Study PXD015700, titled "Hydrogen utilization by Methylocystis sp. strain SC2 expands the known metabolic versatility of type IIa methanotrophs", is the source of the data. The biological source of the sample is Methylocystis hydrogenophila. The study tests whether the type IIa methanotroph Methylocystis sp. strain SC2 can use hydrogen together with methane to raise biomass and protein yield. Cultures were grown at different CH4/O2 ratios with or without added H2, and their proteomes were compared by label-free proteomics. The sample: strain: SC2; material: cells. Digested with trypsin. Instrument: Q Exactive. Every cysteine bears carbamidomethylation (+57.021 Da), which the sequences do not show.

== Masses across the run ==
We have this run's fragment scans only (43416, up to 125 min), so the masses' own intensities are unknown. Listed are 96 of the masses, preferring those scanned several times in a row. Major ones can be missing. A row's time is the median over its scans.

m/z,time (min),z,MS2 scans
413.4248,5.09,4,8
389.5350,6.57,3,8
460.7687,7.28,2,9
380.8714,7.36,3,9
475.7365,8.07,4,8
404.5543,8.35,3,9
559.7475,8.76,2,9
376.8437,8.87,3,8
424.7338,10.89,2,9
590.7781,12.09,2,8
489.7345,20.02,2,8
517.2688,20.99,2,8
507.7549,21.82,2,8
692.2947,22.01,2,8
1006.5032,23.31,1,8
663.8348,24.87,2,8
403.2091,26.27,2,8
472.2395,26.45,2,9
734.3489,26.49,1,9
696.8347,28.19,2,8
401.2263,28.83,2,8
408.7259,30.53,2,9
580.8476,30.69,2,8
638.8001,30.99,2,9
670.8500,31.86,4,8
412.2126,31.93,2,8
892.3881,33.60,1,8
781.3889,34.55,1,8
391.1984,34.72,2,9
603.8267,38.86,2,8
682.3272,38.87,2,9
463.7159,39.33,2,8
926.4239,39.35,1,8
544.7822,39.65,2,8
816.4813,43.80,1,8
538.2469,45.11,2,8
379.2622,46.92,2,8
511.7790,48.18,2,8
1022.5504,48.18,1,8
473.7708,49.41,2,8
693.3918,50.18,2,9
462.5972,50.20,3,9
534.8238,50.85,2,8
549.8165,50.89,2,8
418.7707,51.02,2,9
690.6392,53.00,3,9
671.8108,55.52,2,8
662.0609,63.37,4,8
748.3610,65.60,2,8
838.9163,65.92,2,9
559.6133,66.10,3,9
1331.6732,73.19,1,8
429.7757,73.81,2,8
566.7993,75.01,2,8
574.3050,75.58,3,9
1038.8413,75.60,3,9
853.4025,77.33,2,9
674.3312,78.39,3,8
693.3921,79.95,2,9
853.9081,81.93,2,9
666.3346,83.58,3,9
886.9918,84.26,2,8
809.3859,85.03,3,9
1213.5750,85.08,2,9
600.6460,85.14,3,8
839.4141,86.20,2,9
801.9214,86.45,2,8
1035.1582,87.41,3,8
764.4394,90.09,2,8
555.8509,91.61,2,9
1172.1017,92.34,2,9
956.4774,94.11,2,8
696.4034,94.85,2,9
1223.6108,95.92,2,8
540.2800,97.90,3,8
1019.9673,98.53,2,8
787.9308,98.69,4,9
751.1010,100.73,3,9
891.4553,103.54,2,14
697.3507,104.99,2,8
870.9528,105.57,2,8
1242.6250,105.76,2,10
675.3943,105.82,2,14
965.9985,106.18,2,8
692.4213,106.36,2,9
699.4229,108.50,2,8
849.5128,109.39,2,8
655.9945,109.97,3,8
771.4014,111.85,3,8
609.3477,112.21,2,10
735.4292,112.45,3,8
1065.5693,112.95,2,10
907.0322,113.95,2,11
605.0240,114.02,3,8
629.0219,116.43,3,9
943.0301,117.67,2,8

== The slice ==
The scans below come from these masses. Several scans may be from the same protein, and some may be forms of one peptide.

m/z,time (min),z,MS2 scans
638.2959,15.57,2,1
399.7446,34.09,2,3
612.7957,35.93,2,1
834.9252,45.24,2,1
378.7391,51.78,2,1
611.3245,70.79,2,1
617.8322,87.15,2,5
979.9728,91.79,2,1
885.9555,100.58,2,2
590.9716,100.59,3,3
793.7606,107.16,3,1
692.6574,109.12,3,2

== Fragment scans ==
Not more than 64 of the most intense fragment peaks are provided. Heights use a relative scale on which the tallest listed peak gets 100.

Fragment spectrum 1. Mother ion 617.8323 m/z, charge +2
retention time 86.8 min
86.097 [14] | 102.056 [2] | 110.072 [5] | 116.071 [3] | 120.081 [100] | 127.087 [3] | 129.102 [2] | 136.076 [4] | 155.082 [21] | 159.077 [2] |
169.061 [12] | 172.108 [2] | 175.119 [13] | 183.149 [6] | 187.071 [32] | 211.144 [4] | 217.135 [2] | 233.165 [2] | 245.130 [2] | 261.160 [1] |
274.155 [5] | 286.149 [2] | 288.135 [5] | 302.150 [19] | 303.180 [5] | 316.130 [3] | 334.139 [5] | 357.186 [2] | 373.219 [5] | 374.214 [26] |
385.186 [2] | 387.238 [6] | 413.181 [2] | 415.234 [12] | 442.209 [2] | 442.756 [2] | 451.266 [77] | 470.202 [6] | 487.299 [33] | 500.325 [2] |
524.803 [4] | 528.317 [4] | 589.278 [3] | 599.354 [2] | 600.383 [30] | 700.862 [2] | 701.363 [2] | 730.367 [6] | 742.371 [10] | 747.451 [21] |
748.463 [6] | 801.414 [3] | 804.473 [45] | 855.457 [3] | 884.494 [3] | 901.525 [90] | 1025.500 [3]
Fragment matches: 86.10 -> L/I immonium | 102.06 -> a1 | 120.08 -> F immonium | 127.09 -> int PG-CO | 155.08 -> int PG | 159.08 -> a2 | 169.06 -> b2-H2O | 175.12 -> y1 | 187.07 -> b2 | 217.14 -> int FP-CO | 233.17 -> int FL-CO | 245.13 -> int FP | 261.16 -> int FL | 286.15 -> y2-NH3 | 302.15 -> int GFP | 303.18 -> y2 | 316.13 -> b3-H2O | 334.14 -> b3 | 357.19 -> y3-NH3 | 374.21 -> y3 | 413.18 -> b4-H2O | 415.23 -> int PGFL | 442.76 -> y8-NH3^2 | 451.27 -> y8^2 | 470.20 -> b5-H2O | 487.30 -> y4 | 524.80 -> y9^2 | 528.32 -> int PGFLI | 599.35 -> int PGFLIA | 600.38 -> y5 | 747.45 -> y6 | 804.47 -> y7 | 884.49 -> y8-NH3 | 901.53 -> y8
Peptide: EGFPGFLIAQR - 0.99

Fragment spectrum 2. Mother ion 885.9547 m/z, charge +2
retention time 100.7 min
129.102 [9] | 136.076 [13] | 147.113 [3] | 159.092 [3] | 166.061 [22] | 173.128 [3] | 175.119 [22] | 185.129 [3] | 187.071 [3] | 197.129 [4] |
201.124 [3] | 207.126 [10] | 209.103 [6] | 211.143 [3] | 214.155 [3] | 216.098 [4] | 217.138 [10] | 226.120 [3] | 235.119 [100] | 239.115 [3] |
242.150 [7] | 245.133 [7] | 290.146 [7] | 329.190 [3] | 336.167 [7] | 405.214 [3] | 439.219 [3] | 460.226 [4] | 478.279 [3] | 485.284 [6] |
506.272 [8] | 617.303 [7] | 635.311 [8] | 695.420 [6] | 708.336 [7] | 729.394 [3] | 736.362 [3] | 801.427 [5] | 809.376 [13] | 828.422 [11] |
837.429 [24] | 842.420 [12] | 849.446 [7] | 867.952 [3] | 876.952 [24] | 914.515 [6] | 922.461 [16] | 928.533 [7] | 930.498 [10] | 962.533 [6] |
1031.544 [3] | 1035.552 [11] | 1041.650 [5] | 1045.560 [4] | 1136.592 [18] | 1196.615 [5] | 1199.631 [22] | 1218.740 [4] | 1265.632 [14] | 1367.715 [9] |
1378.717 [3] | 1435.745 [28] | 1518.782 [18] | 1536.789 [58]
Fragment matches: 175.12 -> y1 | 207.13 -> a2 | 235.12 -> b2 | 239.12 -> int HT | 290.15 -> y2 | 336.17 -> b3 | 478.28 -> a5 | 506.27 -> b5 | 617.30 -> b6-H2O | 635.31 -> b6 | 708.34 -> y6 | 736.36 -> b7 | 809.38 -> y7 | 828.42 -> y15-H2O^2 | 837.43 -> y15^2 | 849.45 -> b8 | 876.95 -> parent-H2O^2 | 922.46 -> y8 | 962.53 -> b9 | 1035.55 -> y9 | 1045.56 -> b10-H2O | 1136.59 -> y10 | 1265.63 -> y11 | 1378.72 -> y12 | 1435.75 -> y13 | 1518.78 -> y14-H2O | 1536.79 -> y14
Peptide: PHTGLETLITAAFEDR - 0.99

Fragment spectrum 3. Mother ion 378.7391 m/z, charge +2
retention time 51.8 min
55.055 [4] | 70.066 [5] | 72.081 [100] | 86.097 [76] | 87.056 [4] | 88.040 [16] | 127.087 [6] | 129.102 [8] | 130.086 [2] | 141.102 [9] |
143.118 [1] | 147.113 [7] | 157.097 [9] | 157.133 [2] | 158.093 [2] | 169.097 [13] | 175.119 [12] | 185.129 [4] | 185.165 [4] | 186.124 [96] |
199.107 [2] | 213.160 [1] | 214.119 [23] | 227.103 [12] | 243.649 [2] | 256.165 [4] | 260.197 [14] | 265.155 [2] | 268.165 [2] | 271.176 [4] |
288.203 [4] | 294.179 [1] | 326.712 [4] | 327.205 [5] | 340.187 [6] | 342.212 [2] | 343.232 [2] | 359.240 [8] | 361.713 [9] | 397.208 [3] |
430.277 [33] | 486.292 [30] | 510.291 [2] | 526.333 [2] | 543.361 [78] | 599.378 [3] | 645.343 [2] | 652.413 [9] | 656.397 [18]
Fragment matches: 72.08 -> V immonium | 86.10 -> L/I immonium | 87.06 -> a1 | 157.13 -> int LA-CO | 158.09 -> y1-NH3 | 175.12 -> y1 | 185.13 -> int LA | 185.17 -> int VL-CO | 186.12 -> a2 | 213.16 -> int VL | 214.12 -> b2 | 256.17 -> int LAA | 271.18 -> y2-NH3 | 288.20 -> y2 | 327.21 -> b3 | 342.21 -> y3-NH3 | 359.24 -> y3 | 430.28 -> y4 | 526.33 -> y5-NH3 | 543.36 -> y5
Peptide: NVLAALR - 0.95

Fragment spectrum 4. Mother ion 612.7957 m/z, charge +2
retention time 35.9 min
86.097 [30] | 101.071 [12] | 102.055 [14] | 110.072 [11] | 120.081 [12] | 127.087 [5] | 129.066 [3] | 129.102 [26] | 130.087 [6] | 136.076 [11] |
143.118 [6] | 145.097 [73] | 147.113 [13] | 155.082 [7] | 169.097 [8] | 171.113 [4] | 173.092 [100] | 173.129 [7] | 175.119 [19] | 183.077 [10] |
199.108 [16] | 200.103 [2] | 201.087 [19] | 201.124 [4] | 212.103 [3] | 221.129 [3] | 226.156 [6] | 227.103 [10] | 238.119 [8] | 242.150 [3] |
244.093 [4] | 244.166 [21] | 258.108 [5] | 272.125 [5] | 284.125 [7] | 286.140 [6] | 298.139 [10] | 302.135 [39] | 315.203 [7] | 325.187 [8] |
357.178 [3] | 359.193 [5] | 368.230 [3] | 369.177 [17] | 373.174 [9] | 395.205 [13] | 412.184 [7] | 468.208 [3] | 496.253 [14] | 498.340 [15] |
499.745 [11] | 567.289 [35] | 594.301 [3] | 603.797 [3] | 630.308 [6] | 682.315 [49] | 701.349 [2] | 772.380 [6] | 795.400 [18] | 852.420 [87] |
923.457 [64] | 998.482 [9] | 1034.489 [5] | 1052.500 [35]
Fragment matches: 86.10 -> L/I immonium | 101.07 -> int AG-CO | 102.06 -> E immonium | 129.07 -> int AG | 136.08 -> Y immonium | 143.12 -> int GL-CO | 145.10 -> a2 | 155.08 -> b2-H2O | 171.11 -> int GL | 173.09 -> b2 | 175.12 -> y1 | 183.08 -> int AE-H2O | 201.09 -> int AE | 242.15 -> int AGL | 258.11 -> int EAG | 272.13 -> int AEA | 284.13 -> b3-H2O | 286.14 -> int GLD | 302.14 -> b3 | 357.18 -> int AGLD | 373.17 -> b4 | 395.21 -> y3 | 412.18 -> b5-H2O | 496.25 -> y4 | 567.29 -> y5 | 603.80 -> parent-H2O^2 | 682.32 -> y6 | 795.40 -> y7 | 852.42 -> y8 | 923.46 -> y9 | 1034.49 -> y10-H2O | 1052.50 -> y10
Peptide: TAEAGLDATGYR - 0.99

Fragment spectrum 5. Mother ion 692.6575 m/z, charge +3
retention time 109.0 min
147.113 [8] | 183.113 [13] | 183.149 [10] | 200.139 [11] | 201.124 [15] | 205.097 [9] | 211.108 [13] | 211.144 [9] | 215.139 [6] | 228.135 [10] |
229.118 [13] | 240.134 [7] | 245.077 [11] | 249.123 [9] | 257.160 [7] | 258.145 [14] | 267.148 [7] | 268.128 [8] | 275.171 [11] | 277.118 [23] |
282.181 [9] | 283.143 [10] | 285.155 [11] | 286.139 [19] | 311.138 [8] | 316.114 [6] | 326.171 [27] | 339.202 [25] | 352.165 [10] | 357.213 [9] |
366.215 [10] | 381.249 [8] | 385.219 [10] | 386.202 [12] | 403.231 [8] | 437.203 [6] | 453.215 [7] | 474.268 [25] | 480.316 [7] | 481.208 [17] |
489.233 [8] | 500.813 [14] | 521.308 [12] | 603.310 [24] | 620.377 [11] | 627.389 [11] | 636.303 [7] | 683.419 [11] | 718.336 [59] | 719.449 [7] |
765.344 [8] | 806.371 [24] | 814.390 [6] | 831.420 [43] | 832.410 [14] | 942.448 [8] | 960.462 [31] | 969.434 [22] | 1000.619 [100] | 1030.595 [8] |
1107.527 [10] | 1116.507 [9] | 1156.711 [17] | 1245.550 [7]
Fragment matches: 147.11 -> y1 | 205.10 -> b2 | 257.16 -> y2-H2O | 258.15 -> y2-NH3 | 275.17 -> y2 | 316.11 -> int DEA | 326.17 -> int PLD | 352.17 -> b3 | 385.22 -> y3-H2O | 386.20 -> y3-NH3 | 403.23 -> y3 | 453.22 -> a4 | 474.27 -> y4 | 481.21 -> b4 | 489.23 -> int PLDY | 603.31 -> y5 | 636.30 -> int PLDYF | 718.34 -> y6 | 765.34 -> int PLDYFE | 806.37 -> b7 | 814.39 -> y7-NH3 | 831.42 -> y7 | 942.45 -> y8-H2O | 960.46 -> y8 | 969.43 -> b8 | 1107.53 -> y9 | 1116.51 -> b9 | 1245.55 -> b10
Peptide: FGFEPLDYFELDEAQQK - 0.99

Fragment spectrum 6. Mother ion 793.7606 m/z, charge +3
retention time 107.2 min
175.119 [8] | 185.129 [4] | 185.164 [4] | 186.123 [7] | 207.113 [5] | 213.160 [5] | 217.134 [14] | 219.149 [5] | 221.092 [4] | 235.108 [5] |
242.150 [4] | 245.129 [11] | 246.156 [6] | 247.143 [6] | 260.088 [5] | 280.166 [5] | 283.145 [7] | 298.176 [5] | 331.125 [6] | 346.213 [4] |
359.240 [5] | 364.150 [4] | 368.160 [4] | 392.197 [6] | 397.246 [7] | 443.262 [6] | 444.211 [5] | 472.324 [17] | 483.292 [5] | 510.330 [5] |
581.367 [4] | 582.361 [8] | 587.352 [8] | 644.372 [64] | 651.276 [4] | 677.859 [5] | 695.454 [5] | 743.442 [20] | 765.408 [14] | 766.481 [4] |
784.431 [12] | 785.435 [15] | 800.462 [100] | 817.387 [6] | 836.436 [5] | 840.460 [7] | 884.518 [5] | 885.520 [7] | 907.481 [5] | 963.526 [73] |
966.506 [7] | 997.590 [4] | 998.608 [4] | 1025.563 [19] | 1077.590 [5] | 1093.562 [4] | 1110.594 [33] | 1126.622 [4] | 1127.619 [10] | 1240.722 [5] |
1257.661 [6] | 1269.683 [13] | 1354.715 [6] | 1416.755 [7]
Fragment matches: 175.12 -> y1 | 185.13 -> int LA | 185.16 -> int VL-CO | 186.12 -> b2 | 213.16 -> int VL | 217.13 -> int PF-CO | 221.09 -> int YG | 242.15 -> b5^2 | 245.13 -> int PF | 246.16 -> y2 | 260.09 -> int SGD | 280.17 -> int PTV-H2O | 298.18 -> int PTV | 331.13 -> int ASGD | 359.24 -> y3 | 368.16 -> int FYG | 392.20 -> int PFF | 397.25 -> int PTVV | 472.32 -> y4 | 483.29 -> b5 | 510.33 -> int PTVVL | 581.37 -> int PTVVLA | 582.36 -> b6 | 587.35 -> y5 | 644.37 -> y6 | 677.86 -> y12^2 | 743.44 -> y7 | 766.48 -> b8 | 800.46 -> y8 | 963.53 -> y9 | 1025.56 -> b11 | 1093.56 -> y10-NH3 | 1110.59 -> y10 | 1257.66 -> y11 | 1269.68 -> b13 | 1354.72 -> y12 | 1416.76 -> b14
Peptide: GKPTVVLASGDPFFYGVGDLIAR - 0.99

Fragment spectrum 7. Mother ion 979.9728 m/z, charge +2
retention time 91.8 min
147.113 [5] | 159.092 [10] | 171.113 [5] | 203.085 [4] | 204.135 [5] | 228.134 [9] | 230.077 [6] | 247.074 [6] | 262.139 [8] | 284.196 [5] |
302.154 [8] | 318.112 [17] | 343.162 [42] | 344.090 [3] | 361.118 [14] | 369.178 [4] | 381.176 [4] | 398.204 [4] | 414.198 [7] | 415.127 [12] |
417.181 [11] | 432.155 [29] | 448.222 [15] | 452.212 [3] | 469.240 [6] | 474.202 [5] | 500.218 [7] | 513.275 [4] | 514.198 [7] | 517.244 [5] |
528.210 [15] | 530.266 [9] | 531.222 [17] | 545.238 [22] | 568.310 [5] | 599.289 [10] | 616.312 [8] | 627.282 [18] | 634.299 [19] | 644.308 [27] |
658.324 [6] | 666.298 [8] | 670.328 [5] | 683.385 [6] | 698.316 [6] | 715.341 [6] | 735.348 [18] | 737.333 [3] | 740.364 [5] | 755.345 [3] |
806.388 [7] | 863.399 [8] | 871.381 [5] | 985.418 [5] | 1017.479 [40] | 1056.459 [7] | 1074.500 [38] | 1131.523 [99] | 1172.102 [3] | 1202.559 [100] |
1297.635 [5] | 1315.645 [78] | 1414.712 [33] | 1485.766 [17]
Fragment matches: 147.11 -> y1 | 159.09 -> W immonium | 171.11 -> int AV | 203.09 -> int MA | 228.13 -> b2 | 230.08 -> int ND | 247.07 -> int DM | 262.14 -> y2 | 284.20 -> int AVI | 302.15 -> int MAV | 318.11 -> int DMA | 343.16 -> b3 | 361.12 -> int NDM | 417.18 -> int DMAV | 432.16 -> int NDMA | 448.22 -> y3 | 474.20 -> b4 | 517.24 -> a5 | 528.21 -> b5-NH3 | 545.24 -> b5 | 616.31 -> a6 | 627.28 -> b6-NH3 | 634.30 -> y4 | 644.31 -> b6 | 658.32 -> y13^2 | 735.35 -> y5 | 740.36 -> b7-NH3 | 806.39 -> y6 | 863.40 -> y7 | 1017.48 -> y9 | 1074.50 -> y10 | 1131.52 -> y11 | 1202.56 -> y12 | 1297.64 -> y13-H2O | 1315.65 -> y13 | 1414.71 -> y14
Peptide: LNDMAVIAGGPGGATWWDK - 0.99

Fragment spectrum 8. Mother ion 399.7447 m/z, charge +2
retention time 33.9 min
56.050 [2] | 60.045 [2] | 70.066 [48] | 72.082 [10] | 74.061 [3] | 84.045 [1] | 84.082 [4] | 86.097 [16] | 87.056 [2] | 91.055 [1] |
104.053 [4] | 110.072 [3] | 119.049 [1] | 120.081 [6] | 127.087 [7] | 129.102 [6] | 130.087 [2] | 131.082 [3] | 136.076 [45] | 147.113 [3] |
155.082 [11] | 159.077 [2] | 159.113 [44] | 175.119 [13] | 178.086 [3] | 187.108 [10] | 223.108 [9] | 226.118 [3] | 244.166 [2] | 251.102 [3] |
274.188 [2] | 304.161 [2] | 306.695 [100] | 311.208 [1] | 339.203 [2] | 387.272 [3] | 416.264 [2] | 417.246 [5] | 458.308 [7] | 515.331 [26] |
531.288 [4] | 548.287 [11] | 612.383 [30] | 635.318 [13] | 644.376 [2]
Fragment matches: 60.05 -> a1 | 70.07 -> P immonium | 72.08 -> V immonium | 86.10 -> L/I immonium | 127.09 -> int PG-CO | 155.08 -> int PG | 159.11 -> a2 | 175.12 -> y1 | 187.11 -> b2 | 226.12 -> int PGA | 274.19 -> y2 | 306.70 -> y6^2 | 339.20 -> int PGAI | 387.27 -> y3 | 458.31 -> y4 | 515.33 -> y5 | 612.38 -> y6
Peptide: SVPGAIVR - 0.99

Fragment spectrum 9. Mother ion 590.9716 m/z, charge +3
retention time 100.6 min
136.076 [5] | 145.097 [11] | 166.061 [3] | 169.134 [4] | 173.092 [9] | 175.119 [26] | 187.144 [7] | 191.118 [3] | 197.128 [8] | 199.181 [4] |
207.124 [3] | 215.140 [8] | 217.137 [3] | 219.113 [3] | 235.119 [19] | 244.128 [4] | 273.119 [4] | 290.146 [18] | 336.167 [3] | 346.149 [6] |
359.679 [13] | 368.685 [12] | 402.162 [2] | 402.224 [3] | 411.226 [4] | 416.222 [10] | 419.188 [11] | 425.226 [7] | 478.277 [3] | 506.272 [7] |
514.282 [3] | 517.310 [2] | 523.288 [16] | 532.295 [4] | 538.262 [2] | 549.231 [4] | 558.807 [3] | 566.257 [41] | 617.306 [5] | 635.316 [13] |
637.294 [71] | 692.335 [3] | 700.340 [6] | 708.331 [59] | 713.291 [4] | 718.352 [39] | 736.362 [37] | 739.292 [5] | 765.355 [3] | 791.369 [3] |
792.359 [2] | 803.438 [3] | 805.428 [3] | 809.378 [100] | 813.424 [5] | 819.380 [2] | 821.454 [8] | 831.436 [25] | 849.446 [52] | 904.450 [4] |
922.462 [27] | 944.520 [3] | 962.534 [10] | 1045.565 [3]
Same neutral mass as scan 2, at another charge and at about the same time. The peaks in common include scan 2's b7, b8, b9, y1, y2, y6, y7 and y8.
Fragment matches: 145.10 -> int TA-CO | 173.09 -> int TA | 175.12 -> y1 | 187.14 -> int TL-CO | 191.12 -> int AF-CO | 197.13 -> int TL-H2O | 207.12 -> a2 | 215.14 -> int TL | 219.11 -> int AF | 235.12 -> b2 | 244.13 -> int TAA | 273.12 -> y2-NH3 | 290.15 -> y2 | 336.17 -> b3 | 359.68 -> b7-H2O^2 | 368.69 -> b7^2 | 402.16 -> y3-NH3 | 416.22 -> b8-H2O^2 | 419.19 -> y3 | 425.23 -> b8^2 | 478.28 -> a5 | 506.27 -> b5 | 523.29 -> b10-H2O^2 | 532.30 -> b10^2 | 549.23 -> y4-NH3 | 558.81 -> b11-H2O^2 | 566.26 -> y4 | 617.31 -> b6-H2O | 635.32 -> b6 | 637.29 -> y5 | 708.33 -> y6 | 718.35 -> b7-H2O | 736.36 -> b7 | 791.37 -> y7-H2O | 792.36 -> y7-NH3 | 809.38 -> y7 | 821.45 -> a8 | 831.44 -> b8-H2O | 849.45 -> b8 | 904.45 -> y8-H2O | 922.46 -> y8 | 944.52 -> b9-H2O | 962.53 -> b9 | 1045.57 -> b10-H2O
Peptide: PHTGLETLITAAFEDR - 0.98

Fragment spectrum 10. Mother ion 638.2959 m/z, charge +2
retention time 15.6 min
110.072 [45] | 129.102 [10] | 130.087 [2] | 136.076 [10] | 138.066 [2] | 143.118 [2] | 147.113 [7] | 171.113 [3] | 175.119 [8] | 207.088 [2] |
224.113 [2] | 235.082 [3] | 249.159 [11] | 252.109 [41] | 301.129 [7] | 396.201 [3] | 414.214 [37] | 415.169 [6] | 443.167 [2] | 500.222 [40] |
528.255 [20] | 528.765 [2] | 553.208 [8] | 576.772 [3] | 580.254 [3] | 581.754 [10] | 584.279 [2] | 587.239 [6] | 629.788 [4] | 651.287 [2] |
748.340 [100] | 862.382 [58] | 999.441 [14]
Fragment matches: 110.07 -> H immonium | 136.08 -> Y immonium | 175.12 -> y1 | 224.11 -> int HN-CO | 249.16 -> a2 | 252.11 -> int HN | 301.13 -> int YH | 396.20 -> b3-H2O | 414.21 -> b3 | 415.17 -> int YHN | 443.17 -> int NPAC | 500.22 -> y9^2 | 528.26 -> b4 | 580.25 -> y5 | 581.75 -> y10^2 | 629.79 -> parent-NH3^2 | 651.29 -> y6 | 748.34 -> y7 | 862.38 -> y8 | 999.44 -> y9
Peptide: IYHNPACGTSR - 0.99

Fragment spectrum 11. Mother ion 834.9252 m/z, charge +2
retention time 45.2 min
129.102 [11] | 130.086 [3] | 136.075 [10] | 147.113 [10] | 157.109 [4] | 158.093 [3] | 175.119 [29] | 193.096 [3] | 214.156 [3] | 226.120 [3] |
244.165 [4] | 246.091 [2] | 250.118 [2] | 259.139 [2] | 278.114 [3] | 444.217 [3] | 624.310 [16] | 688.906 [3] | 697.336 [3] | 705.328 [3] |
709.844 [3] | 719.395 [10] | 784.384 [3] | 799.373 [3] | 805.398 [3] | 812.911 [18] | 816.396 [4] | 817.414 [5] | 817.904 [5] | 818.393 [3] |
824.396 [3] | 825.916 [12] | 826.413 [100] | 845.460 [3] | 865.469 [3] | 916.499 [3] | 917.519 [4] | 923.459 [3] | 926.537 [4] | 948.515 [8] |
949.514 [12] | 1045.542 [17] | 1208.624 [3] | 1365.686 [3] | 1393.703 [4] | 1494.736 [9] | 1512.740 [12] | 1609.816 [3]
Fragment matches: 136.08 -> Y immonium | 157.11 -> y1-H2O | 158.09 -> y1-NH3 | 175.12 -> y1 | 250.12 -> int YN-CO | 259.14 -> y2-NH3 | 278.11 -> int YN | 444.22 -> y4-NH3 | 624.31 -> y5 | 697.34 -> b12^2 | 824.40 -> y7 | 825.92 -> parent-H2O^2 | 826.41 -> parent-NH3^2 | 845.46 -> b7 | 916.50 -> b8 | 923.46 -> y8 | 1045.54 -> b9 | 1208.62 -> b10 | 1365.69 -> y12 | 1393.70 -> b12 | 1494.74 -> b13 | 1512.74 -> y13
Peptide: RFLNNTVAEYNATR - 0.99

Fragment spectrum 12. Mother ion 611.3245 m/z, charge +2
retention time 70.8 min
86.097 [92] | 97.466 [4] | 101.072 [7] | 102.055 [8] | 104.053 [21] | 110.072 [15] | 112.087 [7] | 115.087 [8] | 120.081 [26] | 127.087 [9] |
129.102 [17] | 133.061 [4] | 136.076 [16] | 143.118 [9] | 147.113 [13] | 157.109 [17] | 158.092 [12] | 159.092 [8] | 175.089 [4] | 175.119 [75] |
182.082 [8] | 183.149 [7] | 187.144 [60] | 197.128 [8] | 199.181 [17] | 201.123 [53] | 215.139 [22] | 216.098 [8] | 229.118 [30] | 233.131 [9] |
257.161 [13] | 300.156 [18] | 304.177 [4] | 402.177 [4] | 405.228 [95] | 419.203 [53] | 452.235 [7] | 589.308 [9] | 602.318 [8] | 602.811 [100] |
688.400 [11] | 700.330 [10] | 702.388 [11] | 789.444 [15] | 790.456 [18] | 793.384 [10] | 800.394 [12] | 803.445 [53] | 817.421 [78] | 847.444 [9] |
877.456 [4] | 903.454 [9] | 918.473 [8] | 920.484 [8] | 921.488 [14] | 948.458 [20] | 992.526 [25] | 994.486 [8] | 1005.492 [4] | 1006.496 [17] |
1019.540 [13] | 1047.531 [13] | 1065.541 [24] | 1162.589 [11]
Fragment matches: 86.10 -> L/I immonium | 104.05 -> M immonium | 112.09 -> R-NH3 immonium | 120.08 -> F immonium | 157.11 -> y1-H2O | 158.09 -> y1-NH3 | 175.12 -> y1 | 257.16 -> y2-NH3 | 304.18 -> b2 | 402.18 -> b3-NH3 | 405.23 -> y3 | 419.20 -> b3 | 589.31 -> b5 | 602.32 -> parent-H2O^2 | 602.81 -> parent-NH3^2 | 702.39 -> b6 | 800.39 -> b7-NH3 | 803.45 -> y7 | 817.42 -> b7 | 918.47 -> y8 | 948.46 -> b8 | 1019.54 -> a9 | 1047.53 -> b9 | 1065.54 -> y9
Peptide: RFDAVLDMVR - 0.99
Looks chimeric with: DIAMTGEITLR (2+), giving 229.12 -> b2 | 300.16 -> b3 | 688.40 -> y6 | 789.44 -> y7 | 920.48 -> y8

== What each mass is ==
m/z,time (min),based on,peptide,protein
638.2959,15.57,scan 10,IYHNPACGTSR,arsC
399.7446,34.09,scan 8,SVPGAIVR,dapD
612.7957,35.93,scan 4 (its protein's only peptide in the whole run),TAEAGLDATGYR,lptG (rests on one peptide)
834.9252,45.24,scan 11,RFLNNTVAEYNATR,LemA family protein (A0A3G8M7K7)
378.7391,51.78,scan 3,NVLAALR,arsC
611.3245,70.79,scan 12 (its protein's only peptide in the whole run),RFDAVLDMVR,bioB (rests on one peptide)
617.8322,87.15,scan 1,EGFPGFLIAQR,LemA family protein (A0A3G8M7K7)
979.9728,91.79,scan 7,LNDMAVIAGGPGGATWWDK,a variant or close relative of dapD
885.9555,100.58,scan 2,PHTGLETLITAAFEDR,dapD
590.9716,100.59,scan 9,PHTGLETLITAAFEDR,dapD
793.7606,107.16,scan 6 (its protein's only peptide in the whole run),GKPTVVLASGDPFFYGVGDLIAR,cbiE (rests on one peptide)
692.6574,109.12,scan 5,FGFEPLDYFELDEAQQK,LemA family protein (A0A3G8M7K7)

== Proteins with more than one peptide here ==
- Scans 1, 5 and 11: 3 peptides of LemA family protein (EHO51_13985, A0A3G8M7K7, Methylocystis rosea). These scans cover residues 135-176 of its 186 residues.
- Scans 2, 7, 8 and 9: 3 peptides of 2,3,4,5-tetrahydropyridine-2,6-dicarboxylate N-succinyltransferase (dapD, A0A9W6GT98, Methylocystis echinoides) or of its close relatives.
- Scans 3 and 10: 2 peptides of Arsenate reductase (arsC, A0ABX6EM48, Methylocystis rosea). These scans cover residues 5-22 of its 120 residues.